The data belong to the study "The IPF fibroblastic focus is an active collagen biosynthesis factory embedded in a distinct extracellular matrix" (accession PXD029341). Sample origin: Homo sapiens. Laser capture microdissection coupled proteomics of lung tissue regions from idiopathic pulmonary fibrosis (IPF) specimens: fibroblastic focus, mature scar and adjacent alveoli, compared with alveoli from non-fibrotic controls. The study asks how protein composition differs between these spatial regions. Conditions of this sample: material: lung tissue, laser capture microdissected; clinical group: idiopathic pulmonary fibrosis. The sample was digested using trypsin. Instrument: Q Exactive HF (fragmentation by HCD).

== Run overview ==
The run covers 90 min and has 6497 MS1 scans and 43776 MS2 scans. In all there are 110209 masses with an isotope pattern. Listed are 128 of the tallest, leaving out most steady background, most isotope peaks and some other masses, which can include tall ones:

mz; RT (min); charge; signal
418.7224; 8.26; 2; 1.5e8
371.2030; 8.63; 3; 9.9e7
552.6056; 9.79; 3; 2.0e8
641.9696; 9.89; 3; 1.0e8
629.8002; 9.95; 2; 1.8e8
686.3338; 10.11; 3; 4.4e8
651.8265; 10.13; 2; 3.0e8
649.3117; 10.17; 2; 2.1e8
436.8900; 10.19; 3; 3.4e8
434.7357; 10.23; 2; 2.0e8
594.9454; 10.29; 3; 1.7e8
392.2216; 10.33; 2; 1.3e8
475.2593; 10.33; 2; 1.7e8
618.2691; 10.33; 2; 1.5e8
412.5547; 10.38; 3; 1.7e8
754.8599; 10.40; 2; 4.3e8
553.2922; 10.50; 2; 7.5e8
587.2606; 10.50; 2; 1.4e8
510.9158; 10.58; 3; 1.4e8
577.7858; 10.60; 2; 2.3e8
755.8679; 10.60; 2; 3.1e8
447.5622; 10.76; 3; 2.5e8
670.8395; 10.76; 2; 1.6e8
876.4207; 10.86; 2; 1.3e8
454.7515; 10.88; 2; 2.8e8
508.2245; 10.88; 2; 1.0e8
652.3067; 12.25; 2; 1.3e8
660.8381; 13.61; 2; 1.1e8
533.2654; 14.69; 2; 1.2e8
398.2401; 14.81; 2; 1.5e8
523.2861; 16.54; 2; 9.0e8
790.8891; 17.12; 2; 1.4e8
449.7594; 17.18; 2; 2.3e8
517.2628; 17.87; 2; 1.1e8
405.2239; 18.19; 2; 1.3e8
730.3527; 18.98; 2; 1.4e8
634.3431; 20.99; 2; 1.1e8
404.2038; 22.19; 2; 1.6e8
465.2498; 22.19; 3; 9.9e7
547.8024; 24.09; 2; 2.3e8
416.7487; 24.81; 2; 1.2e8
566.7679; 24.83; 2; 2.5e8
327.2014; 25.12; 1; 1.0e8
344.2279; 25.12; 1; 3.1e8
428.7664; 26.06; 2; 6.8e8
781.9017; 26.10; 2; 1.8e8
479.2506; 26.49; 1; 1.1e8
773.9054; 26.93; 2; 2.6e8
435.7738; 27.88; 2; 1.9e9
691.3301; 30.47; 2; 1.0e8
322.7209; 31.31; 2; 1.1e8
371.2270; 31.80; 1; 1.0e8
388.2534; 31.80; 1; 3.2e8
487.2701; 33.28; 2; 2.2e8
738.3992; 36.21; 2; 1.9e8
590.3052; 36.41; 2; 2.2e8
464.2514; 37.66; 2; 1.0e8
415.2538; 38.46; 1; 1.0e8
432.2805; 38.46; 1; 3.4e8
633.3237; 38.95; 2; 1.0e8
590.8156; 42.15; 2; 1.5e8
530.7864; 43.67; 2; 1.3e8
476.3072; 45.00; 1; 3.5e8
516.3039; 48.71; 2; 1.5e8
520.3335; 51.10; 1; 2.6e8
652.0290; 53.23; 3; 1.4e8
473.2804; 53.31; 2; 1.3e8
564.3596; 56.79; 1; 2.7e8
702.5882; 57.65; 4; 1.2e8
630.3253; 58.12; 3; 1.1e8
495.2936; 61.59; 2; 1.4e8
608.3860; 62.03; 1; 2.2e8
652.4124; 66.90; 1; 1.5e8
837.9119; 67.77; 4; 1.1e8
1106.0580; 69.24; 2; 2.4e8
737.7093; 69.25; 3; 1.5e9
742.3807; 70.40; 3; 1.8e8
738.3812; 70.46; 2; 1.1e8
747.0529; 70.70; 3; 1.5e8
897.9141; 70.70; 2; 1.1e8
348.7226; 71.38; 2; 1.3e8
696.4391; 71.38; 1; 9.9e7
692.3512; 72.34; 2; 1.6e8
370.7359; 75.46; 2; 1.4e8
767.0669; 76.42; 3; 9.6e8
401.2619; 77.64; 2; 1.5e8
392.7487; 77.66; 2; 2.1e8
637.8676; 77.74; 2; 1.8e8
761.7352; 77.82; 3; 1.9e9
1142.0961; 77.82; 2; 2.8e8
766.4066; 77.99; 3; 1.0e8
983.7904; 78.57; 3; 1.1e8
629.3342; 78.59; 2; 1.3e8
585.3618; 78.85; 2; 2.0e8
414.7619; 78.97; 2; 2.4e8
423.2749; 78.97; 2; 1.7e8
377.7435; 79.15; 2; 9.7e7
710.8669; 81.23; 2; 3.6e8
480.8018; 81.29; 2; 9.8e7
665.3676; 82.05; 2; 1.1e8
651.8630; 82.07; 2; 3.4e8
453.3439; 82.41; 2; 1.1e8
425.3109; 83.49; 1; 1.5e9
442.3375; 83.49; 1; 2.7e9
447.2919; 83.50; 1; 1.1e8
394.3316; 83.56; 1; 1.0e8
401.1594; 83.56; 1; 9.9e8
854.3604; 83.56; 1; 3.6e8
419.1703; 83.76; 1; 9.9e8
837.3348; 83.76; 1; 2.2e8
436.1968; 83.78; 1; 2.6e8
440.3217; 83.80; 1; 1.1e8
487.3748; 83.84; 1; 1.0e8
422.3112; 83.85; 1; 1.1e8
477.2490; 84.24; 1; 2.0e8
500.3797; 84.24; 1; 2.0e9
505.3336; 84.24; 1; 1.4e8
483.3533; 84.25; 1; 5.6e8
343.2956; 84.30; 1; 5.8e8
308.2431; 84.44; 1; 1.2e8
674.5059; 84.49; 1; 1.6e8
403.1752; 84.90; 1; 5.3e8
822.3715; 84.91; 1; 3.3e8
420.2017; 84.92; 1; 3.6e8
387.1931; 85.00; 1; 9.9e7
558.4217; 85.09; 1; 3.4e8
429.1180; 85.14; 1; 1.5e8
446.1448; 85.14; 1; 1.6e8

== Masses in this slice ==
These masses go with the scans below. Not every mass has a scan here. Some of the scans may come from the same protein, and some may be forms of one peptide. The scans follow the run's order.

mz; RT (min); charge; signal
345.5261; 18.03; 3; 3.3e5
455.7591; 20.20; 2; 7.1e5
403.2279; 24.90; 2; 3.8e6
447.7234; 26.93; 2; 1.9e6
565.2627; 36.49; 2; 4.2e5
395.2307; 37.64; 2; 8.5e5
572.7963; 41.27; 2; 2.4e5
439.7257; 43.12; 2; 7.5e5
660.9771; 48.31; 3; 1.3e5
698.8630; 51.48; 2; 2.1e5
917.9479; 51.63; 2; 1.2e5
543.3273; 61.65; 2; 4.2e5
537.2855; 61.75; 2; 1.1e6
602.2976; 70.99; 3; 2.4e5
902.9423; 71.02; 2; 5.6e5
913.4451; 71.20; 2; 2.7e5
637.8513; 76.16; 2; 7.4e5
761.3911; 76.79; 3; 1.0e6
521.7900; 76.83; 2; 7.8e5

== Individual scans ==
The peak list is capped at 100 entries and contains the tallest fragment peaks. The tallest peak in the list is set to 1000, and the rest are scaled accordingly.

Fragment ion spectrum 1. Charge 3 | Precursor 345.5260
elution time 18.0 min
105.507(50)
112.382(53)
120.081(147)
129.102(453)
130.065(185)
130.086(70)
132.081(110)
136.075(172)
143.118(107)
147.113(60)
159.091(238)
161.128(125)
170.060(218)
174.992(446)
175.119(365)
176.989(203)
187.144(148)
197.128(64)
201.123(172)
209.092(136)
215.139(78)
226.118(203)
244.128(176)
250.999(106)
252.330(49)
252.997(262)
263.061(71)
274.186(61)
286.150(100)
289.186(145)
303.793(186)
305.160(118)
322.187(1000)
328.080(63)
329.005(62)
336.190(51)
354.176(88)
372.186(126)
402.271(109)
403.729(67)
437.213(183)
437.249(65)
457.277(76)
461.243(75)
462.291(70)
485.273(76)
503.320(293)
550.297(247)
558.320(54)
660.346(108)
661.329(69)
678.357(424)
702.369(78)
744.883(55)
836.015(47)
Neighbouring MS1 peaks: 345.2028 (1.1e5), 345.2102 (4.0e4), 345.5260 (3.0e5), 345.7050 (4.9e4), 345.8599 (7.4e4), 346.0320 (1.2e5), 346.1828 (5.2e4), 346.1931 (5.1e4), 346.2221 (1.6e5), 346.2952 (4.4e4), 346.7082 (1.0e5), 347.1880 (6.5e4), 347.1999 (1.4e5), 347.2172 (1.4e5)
Peak labels:
  175.119 y1
  322.187 y2
  437.213 y3
  550.297 y4
  678.357 y5
  403.729 y6++
  461.243 y7++
  485.273 b4
  305.160 y2-NH3
  660.346 y5-H2O
  661.329 y5-NH3
  201.123 a2
  457.277 a4
  372.186 internal-DKQ
  120.081 F immonium
Candidates:
#1 IDKQIDFR (confidence 99%)

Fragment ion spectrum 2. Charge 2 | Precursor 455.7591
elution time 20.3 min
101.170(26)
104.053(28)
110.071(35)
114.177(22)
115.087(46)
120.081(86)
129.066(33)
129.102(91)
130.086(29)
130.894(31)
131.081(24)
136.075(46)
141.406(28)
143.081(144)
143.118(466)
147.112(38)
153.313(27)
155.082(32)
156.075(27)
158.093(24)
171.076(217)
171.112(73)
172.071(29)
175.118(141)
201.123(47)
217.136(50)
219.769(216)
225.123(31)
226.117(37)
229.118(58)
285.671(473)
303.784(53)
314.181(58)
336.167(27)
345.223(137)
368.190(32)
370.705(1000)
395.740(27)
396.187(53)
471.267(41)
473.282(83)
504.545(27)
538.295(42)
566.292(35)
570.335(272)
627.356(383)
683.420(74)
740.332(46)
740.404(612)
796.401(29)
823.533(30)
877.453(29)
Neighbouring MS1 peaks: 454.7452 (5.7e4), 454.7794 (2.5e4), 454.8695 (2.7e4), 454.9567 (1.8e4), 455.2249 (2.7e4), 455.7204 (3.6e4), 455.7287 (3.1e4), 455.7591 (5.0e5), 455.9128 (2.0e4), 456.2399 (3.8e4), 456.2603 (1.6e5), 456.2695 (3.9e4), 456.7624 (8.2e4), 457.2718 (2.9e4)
Peak labels:
  147.112 y1
  473.282 y4
  570.335 y5
  285.671 y5++
  627.356 y6
  314.181 y6++
  740.404 y7
  370.705 y7++
  171.112 b2
  129.102 y1-H2O
  130.086 y1-NH3
  143.118 a2
  143.081 internal-P(+15.99)G-CO
  155.082 internal-GP
  171.076 internal-P(+15.99)G
Candidates:
#1 GLP(+15.99)GPP(+15.99)GRK (confidence 75%)

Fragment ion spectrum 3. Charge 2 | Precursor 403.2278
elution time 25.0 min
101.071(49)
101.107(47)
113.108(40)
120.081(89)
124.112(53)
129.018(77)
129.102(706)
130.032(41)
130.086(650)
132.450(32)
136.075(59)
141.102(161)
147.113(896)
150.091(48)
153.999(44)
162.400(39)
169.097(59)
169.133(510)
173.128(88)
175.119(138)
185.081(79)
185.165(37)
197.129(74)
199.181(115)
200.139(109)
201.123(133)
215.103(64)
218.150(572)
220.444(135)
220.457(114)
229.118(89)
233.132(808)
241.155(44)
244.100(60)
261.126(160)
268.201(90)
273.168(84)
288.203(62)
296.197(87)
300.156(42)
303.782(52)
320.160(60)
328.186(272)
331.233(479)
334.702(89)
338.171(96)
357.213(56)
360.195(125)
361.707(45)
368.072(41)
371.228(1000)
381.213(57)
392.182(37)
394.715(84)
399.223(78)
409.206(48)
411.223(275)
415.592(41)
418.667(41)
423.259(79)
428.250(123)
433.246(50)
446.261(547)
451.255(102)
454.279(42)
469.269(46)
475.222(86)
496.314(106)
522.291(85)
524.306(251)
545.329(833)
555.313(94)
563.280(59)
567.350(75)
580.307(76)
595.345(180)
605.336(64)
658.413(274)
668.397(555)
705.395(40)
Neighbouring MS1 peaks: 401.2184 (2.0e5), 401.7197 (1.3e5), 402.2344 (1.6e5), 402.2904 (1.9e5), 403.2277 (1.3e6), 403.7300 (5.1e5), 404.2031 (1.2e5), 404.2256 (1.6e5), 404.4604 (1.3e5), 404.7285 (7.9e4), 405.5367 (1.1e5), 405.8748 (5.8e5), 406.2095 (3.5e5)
Peak labels:
  147.113 y1
  218.150 y2
  331.233 y3
  446.261 y4
  545.329 y5
  273.168 y5++
  658.413 y6
  261.126 b2
  360.195 b3
  475.222 b4
  129.102 y1-H2O
  130.086 y1-NH3
  200.139 y2-H2O
  201.123 y2-NH3
  428.250 y4-H2O
  197.129 b2-CH4SO
  296.197 b3-CH4SO
  411.223 b4-CH4SO
  524.306 b5-CH4SO
  595.345 b6-CH4SO
  233.132 a2
  371.228 precursor-CH4SO++
  394.715 precursor-NH3++
  215.103 internal-VD
  229.118 internal-DL
  300.156 internal-DLA
  328.186 internal-LVD
  399.223 internal-VDLA
  101.107 K immonium
Candidates:
#1 M(+15.99)LVDLAK (confidence 99%)

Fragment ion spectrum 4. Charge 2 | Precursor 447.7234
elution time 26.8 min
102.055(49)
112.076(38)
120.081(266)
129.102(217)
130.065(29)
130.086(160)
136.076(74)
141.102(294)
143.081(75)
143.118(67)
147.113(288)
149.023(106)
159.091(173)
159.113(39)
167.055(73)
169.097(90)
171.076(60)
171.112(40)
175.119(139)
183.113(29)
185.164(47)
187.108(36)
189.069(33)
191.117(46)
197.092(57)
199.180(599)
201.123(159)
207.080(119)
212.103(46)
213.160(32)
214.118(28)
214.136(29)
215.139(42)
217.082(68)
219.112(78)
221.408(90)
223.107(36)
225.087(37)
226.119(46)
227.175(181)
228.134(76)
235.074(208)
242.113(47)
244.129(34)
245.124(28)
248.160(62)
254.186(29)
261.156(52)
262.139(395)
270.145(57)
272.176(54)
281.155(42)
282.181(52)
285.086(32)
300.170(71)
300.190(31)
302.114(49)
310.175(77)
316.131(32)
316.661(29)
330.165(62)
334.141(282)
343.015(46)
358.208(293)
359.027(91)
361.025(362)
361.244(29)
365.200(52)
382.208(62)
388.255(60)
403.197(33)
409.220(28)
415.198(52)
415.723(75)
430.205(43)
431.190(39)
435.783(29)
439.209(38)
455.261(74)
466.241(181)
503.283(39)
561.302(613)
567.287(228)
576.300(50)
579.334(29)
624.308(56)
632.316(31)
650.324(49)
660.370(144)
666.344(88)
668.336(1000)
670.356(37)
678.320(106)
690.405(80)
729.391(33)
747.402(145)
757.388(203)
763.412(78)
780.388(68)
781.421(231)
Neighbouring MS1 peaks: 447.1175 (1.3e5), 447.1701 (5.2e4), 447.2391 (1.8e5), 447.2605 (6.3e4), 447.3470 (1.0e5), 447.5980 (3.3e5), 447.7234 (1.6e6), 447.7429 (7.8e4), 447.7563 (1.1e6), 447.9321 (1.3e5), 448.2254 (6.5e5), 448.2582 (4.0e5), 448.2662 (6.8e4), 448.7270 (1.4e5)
Peak labels:
  147.113 y1
  262.139 y2
  561.302 y4
  281.155 y4++
  660.370 y5
  747.402 y6
  235.074 b2
  334.141 b3
  129.102 y1-H2O
  130.086 y1-NH3
  244.129 y2-H2O
  430.205 y3-H2O
  431.190 y3-NH3
  729.391 y6-H2O
  365.200 y6-H2O++
  171.076 b2-CH4SO
  270.145 b3-CH4SO
  316.131 b3-H2O
  207.080 a2
  415.723 precursor-CH4SO++
  439.209 precursor-NH3++
  282.181 internal-SVI-H2O
  300.190 internal-SVI
  415.198 internal-IWD
  159.091 W immonium
Candidates:
#1 M(+15.99)SVIWDK (confidence 99%)

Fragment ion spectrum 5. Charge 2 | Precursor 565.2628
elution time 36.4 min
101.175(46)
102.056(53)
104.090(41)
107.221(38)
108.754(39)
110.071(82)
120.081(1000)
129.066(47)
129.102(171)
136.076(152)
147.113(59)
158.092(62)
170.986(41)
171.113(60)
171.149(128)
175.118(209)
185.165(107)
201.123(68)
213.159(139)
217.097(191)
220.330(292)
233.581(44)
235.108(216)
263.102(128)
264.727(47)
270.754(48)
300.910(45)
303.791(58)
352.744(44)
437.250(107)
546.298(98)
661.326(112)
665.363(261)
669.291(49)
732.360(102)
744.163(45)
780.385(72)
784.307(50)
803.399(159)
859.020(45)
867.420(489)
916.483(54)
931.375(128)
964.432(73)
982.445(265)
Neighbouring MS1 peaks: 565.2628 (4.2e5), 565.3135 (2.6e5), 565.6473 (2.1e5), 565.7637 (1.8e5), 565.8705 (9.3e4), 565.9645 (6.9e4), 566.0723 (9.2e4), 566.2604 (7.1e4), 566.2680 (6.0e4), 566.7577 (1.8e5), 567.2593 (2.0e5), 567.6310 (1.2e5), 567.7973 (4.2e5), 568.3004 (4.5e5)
Peak labels:
  175.118 y1
  437.250 y3
  665.363 y5
  780.385 y6
  867.420 y7
  982.445 y8
  263.102 b2
  158.092 y1-NH3
  964.432 y8-H2O
  235.108 a2
  102.056 E immonium
  120.081 F immonium
  136.076 Y immonium
Candidates:
#1 FDSDVEVYR (confidence 99%)

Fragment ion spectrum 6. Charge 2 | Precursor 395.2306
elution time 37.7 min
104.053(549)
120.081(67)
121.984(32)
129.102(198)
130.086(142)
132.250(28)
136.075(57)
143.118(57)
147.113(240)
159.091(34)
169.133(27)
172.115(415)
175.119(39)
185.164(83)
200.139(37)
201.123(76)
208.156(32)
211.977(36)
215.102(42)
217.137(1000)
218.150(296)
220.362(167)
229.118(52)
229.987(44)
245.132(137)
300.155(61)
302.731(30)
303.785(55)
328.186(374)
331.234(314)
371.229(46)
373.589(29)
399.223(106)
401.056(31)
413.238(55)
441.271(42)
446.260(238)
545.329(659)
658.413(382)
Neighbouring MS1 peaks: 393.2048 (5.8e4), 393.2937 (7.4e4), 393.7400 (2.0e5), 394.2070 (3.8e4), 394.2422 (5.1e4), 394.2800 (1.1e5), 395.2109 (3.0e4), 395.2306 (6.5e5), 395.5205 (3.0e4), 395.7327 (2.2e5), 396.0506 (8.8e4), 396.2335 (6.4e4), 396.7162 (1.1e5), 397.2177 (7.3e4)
Compared with scan 3, the neutral mass is about 15.99 Da lighter. Recurring here: that scan's y1, y2, y3, y4, y5 and y6. Shifted by that mass: scan 3's b2 to 245.132.
Peak labels:
  147.113 y1
  218.150 y2
  331.234 y3
  446.260 y4
  545.329 y5
  658.413 y6
  245.132 b2
  129.102 y1-H2O
  130.086 y1-NH3
  200.139 y2-H2O
  201.123 y2-NH3
  217.137 a2
  215.102 internal-VD
  229.118 internal-DL
  300.155 internal-DLA
  328.186 internal-LVD
  399.223 internal-VDLA
  441.271 internal-LVDL
  104.053 M immonium
Candidates:
#1 MLVDLAK (confidence 99%)

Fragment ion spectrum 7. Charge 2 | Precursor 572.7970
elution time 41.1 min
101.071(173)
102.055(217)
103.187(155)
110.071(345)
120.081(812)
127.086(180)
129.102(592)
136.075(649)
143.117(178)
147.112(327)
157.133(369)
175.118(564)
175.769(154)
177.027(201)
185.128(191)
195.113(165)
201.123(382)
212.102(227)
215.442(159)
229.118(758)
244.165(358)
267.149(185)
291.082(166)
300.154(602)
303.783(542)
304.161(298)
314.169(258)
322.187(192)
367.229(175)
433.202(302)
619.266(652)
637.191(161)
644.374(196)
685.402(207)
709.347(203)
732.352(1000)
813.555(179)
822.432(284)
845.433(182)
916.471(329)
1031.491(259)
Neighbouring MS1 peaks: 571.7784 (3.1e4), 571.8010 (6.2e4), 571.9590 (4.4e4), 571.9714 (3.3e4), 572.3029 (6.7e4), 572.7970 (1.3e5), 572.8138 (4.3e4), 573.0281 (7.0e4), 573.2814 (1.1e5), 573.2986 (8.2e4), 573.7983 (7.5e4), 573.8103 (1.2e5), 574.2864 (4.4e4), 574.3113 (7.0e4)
Peak labels:
  175.118 y1
  304.161 y2
  433.202 y3
  619.266 y5
  732.352 y6
  845.433 y7
  916.471 y8
  1031.491 y9
  229.118 b2
  300.154 b3
  201.123 a2
  102.055 E immonium
Candidates:
#1 LDALLADEER (confidence 99%)

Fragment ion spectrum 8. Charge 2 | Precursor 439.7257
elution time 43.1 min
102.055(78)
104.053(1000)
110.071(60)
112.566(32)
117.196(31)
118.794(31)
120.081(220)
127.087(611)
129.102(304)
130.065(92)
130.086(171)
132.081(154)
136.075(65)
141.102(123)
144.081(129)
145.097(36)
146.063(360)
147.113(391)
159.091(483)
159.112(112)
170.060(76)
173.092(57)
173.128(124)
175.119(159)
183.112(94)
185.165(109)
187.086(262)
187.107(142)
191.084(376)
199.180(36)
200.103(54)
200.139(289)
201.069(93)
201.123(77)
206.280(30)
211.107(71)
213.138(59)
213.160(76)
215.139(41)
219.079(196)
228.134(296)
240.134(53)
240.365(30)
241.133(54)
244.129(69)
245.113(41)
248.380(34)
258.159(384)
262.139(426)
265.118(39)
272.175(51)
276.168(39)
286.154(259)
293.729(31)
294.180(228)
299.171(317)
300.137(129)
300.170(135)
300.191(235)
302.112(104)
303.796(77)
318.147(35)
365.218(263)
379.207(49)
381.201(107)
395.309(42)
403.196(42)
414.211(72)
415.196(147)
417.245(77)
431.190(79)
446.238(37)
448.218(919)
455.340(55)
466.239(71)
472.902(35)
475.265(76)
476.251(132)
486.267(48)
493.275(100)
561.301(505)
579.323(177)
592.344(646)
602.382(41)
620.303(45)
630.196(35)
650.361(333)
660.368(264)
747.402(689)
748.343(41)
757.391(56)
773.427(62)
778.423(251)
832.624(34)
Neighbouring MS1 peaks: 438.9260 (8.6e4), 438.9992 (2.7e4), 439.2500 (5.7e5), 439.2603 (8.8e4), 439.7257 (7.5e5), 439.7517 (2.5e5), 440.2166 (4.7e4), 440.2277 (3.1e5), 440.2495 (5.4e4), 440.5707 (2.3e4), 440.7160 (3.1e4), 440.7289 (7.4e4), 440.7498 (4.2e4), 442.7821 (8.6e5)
Compared with scan 4, this peptide measures about 16.00 Da lighter. The peaks in common include scan 4's y1, y2, y4, y5 and y6. Shifted by that mass: scan 4's b2 to 219.079, b3 to 318.147.
Peak labels:
  147.113 y1
  262.139 y2
  448.218 y3
  561.301 y4
  660.368 y5
  747.402 y6
  219.079 b2
  318.147 b3
  129.102 y1-H2O
  130.086 y1-NH3
  244.129 y2-H2O
  245.113 y2-NH3
  431.190 y3-NH3
  201.069 b2-H2O
  300.137 b3-H2O
  191.084 a2
  300.191 internal-SVI
  415.196 internal-IWD
  486.267 internal-SVIW
  104.053 M immonium
  159.091 W immonium
Candidates:
#1 MSVIWDK (confidence 99%)
Apparently also in the isolation window: VWVQAFK (2+), giving b2 286.154, y2 294.180, y3 365.218, y4 493.275, y5 592.344, y6 778.423

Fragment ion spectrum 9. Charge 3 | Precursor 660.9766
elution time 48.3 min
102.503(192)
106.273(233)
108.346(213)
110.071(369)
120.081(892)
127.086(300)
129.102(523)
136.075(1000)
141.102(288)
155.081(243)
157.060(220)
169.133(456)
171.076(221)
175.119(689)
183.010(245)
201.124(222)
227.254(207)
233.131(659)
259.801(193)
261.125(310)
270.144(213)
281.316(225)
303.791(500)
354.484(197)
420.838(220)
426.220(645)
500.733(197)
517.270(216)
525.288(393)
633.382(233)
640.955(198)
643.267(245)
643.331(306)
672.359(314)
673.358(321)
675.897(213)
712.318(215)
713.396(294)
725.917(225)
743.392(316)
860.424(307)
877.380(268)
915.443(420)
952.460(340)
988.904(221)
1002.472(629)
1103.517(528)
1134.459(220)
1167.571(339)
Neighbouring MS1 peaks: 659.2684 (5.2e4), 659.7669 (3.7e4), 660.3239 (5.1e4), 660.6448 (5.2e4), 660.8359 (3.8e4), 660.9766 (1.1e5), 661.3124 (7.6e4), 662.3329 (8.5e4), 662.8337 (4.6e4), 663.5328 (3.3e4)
Peak labels:
  175.119 y1
  426.220 y4
  525.288 y5
  672.359 y6
  743.392 y7
  915.443 y9
  1002.472 y10
  1103.517 y11
  261.125 b2
  233.131 a2
  110.071 H immonium
  120.081 F immonium
  673.358 y6 iso1
Candidates:
#1 M(+15.99)LTGEESLTSGDAFVGGHR picked at isotope +1 (confidence 99%)

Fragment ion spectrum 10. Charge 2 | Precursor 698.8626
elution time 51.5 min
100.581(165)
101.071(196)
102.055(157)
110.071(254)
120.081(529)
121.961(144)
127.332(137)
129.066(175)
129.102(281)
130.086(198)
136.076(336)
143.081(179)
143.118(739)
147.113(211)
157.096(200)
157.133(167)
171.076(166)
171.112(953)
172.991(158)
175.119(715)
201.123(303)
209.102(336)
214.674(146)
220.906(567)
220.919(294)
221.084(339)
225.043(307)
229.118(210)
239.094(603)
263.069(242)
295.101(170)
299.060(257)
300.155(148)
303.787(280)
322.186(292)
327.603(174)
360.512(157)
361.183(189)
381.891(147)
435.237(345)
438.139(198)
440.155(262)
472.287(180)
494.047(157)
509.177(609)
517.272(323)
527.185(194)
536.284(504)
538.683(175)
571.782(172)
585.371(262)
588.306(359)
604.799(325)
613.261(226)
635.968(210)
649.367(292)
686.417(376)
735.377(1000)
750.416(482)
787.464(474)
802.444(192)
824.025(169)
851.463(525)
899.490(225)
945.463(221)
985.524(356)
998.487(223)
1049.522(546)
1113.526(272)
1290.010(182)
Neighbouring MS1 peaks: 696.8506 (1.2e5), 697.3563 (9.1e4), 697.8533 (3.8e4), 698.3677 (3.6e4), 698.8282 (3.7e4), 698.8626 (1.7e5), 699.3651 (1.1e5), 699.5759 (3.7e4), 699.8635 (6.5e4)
Peak labels:
  175.119 y1
  435.237 y3
  536.284 y4
  649.367 y5
  750.416 y6
  851.463 y7
  1113.526 y9
  171.112 b2
  472.287 y4-CH4SO
  585.371 y5-CH4SO
  686.417 y6-CH4SO
  787.464 y7-CH4SO
  1049.522 y9-CH4SO
  604.799 y10-H2O++
  143.118 a2
  300.155 internal-ALD
Candidates:
#1 VALDM(+15.99)TTLTIM(+15.99)R (confidence 99%)

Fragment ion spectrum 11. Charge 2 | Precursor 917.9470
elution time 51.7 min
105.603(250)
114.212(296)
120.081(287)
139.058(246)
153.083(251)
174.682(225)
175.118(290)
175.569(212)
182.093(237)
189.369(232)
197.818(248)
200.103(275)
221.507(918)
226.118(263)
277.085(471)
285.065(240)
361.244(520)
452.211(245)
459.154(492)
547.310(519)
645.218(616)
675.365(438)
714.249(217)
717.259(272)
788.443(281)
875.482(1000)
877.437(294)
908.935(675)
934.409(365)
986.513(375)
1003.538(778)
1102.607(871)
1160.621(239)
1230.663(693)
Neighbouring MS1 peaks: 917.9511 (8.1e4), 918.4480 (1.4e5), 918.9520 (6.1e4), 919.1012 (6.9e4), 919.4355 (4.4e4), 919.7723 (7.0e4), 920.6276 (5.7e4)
Peak labels:
  361.244 y3
  547.310 y5
  675.365 y6
  788.443 y7
  875.482 y8
  1003.538 y9
  1102.607 y10
  1230.663 y12
  200.103 b2
  986.513 y9-NH3
  182.093 b2-H2O
  459.154 b4-NH3
  645.218 b6-NH3
  908.935 precursor-H2O++
  277.085 internal-EM(+15.99)
Candidates:
#1 QAEM(+15.99)EGAVQSIQGELSK(+14.02) (confidence 75%)
#2 QAEM(+15.99)EGAVQSIQGE(+14.02)LSK (confidence 5%)

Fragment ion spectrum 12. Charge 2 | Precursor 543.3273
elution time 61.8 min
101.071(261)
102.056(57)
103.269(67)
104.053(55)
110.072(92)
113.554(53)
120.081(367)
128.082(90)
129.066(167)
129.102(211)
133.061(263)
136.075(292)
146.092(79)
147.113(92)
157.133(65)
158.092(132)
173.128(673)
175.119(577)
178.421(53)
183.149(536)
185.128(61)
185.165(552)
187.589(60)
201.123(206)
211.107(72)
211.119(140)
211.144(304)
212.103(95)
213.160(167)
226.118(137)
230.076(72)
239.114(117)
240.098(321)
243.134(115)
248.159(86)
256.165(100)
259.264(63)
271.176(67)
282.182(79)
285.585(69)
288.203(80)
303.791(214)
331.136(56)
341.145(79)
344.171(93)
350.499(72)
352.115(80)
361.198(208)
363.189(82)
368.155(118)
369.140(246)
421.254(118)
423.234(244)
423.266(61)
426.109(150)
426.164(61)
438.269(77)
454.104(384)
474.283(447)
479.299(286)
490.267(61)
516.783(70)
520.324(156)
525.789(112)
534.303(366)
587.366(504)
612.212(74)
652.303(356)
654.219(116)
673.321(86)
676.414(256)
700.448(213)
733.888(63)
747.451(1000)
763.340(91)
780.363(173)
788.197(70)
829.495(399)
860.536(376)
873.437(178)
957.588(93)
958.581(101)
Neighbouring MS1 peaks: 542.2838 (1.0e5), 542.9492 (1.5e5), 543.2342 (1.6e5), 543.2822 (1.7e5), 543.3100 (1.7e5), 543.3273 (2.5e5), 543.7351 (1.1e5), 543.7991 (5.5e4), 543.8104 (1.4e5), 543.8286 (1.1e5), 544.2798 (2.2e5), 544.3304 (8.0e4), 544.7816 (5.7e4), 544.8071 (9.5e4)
Peak labels:
  175.119 y1
  421.254 y3
  520.324 y4
  676.414 y5
  747.451 y6
  860.536 y7
  957.588 y8
  479.299 y8++
  129.066 b2
  226.118 b3
  158.092 y1-NH3
  101.071 a2
  282.182 internal-APL
  438.269 internal-PLAK(+27.99)
  120.081 F immonium
Candidates:
#1 GAPLAK(+27.99)VVFR (confidence 90%)

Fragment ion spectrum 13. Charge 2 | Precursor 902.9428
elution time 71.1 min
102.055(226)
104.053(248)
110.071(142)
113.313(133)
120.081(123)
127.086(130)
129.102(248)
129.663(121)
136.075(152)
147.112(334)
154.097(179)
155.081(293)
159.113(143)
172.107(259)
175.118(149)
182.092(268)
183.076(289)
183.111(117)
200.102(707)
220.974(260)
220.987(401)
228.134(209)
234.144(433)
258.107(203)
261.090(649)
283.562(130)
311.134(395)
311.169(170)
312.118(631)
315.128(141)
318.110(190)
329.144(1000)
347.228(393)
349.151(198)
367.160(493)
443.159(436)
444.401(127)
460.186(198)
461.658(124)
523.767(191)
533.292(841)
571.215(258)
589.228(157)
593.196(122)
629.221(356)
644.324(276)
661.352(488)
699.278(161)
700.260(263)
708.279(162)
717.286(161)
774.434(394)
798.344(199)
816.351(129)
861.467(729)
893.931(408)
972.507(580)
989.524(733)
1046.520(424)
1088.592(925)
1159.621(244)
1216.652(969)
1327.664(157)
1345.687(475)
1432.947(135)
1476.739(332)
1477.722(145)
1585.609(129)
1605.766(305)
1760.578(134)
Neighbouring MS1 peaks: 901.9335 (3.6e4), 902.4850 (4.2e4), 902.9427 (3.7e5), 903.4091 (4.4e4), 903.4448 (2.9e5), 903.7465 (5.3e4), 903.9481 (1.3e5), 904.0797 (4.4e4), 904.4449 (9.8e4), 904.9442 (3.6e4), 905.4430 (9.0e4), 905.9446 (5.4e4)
Peak labels:
  147.112 y1
  234.144 y2
  347.228 y3
  533.292 y5
  661.352 y6
  774.434 y7
  861.467 y8
  989.524 y9
  1088.592 y10
  1159.621 y11
  1216.652 y12
  1345.687 y13
  1476.739 y14
  1605.766 y15
  200.102 b2
  329.144 b3
  460.186 b4
  589.228 b5
  717.286 b7
  816.351 b8
  129.102 y1-H2O
  644.324 y6-NH3
  972.507 y9-NH3
  182.092 b2-H2O
  183.076 b2-NH3
  311.134 b3-H2O
  312.118 b3-NH3
  443.159 b4-NH3
  571.215 b5-H2O
  629.221 b6-NH3
  699.278 b7-H2O
  700.260 b7-NH3
  798.344 b8-H2O
  172.107 a2
  893.931 precursor-H2O++
  228.134 internal-VQ
  258.107 internal-EGA
  261.090 internal-EM
  315.128 internal-QGE
  318.110 internal-MEG
  102.055 E immonium
  104.053 M immonium
Candidates:
#1 QAEMEGAVQSIQGELSK (confidence 99%)

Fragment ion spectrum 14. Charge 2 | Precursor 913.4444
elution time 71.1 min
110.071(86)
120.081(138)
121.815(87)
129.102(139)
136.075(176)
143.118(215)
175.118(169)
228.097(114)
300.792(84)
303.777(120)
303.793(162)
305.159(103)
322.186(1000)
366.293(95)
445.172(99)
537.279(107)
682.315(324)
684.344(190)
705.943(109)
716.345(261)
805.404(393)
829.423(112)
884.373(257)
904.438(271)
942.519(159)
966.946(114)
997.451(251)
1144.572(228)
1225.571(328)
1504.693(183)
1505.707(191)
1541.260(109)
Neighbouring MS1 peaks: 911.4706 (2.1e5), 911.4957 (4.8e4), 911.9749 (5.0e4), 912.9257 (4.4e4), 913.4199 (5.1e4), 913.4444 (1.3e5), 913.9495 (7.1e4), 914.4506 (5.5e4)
Peak labels: nothing assigned
Candidates: no reliable match

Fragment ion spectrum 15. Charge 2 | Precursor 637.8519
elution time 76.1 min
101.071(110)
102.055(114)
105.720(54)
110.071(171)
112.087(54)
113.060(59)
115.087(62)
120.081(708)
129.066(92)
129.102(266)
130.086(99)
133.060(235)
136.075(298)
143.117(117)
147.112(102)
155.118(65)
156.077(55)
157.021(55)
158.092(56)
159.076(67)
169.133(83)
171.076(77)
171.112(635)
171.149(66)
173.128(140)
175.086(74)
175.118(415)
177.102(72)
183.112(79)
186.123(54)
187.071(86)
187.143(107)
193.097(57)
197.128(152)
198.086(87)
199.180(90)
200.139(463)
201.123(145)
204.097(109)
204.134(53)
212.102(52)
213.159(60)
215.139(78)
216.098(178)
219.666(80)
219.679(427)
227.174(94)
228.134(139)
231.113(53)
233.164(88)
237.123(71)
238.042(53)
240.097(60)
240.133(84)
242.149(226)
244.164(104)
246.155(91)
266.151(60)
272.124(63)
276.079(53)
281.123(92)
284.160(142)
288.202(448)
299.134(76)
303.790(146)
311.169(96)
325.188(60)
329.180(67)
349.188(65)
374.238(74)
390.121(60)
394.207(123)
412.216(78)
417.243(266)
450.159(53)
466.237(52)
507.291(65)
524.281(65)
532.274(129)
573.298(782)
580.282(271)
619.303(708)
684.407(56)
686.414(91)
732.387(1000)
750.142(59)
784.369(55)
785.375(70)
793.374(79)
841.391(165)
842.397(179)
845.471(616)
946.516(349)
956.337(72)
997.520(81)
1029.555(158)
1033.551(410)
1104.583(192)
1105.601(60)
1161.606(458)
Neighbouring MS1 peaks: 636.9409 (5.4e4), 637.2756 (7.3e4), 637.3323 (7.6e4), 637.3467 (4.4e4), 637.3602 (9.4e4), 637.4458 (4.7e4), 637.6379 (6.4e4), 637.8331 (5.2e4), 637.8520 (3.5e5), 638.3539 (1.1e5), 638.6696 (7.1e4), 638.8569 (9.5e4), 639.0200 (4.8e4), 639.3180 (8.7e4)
Peak labels:
  175.118 y1
  417.243 y3
  532.274 y4
  619.303 y5
  732.387 y6
  845.471 y7
  946.516 y8
  1033.551 y9
  1104.583 y10
  1161.606 y11
  171.112 b2
  242.149 b3
  329.180 b4
  158.092 y1-NH3
  311.169 b4-H2O
  412.216 b5-H2O
  143.117 a2
  198.086 internal-GAS-H2O
  216.098 internal-GAS
  102.055 E immonium
  112.087 R-NH3 immonium
Candidates:
#1 IGASTLLSDIER (confidence 99%)

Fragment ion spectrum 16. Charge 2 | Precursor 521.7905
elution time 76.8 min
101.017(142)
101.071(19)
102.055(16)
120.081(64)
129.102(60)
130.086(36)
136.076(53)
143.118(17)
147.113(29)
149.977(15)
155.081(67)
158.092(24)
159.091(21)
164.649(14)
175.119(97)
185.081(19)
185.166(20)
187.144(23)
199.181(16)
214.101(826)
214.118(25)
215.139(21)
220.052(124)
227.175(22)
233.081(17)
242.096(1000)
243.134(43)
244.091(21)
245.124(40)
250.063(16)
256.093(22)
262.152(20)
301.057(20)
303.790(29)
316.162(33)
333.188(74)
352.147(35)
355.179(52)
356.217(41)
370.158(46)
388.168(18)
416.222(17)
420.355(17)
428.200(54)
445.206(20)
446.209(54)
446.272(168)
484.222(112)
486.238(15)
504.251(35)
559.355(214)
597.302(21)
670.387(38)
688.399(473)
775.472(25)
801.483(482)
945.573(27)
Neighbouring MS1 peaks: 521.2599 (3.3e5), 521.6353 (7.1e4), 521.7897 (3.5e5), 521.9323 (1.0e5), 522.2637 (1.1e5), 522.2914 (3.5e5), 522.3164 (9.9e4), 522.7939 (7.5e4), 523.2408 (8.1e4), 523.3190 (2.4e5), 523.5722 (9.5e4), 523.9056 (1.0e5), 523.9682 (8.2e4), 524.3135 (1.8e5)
Peak labels: nothing assigned
Candidates: unknown

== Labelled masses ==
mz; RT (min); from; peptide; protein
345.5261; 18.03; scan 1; IDKQIDFR; DSP
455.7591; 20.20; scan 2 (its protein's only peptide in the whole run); GLP(+15.99)GPP(+15.99)GRK (uncertain); COL4A4, if the peptide is right (rests on one peptide)
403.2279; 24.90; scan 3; M(+15.99)LVDLAK; GPI
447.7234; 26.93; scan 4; M(+15.99)SVIWDK; DPYSL2 (or a close relative)
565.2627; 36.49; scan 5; FDSDVEVYR; HLA-DQB1
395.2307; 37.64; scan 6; MLVDLAK; GPI
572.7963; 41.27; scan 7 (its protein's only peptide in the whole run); LDALLADEER; TRADD (rests on one peptide)
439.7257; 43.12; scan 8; MSVIWDK; DPYSL2 (or a close relative)
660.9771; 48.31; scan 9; M(+15.99)LTGEESLTSGDAFVGGHR picked at isotope +1; ABCA3
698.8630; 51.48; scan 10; VALDM(+15.99)TTLTIM(+15.99)R; PSMC6
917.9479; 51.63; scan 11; QAEM(+15.99)EGAVQSIQGELSK(+14.02) (site uncertain); CAVIN1
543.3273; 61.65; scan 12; GAPLAK(+27.99)VVFR; RPL8
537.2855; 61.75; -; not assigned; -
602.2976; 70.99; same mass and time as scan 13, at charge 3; QAEMEGAVQSIQGELSK; CAVIN1
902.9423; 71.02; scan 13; QAEMEGAVQSIQGELSK; CAVIN1
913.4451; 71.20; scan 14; not assigned; -
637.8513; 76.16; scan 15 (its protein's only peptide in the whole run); IGASTLLSDIER; DERA (rests on one peptide)
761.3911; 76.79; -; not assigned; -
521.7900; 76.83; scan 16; not assigned; -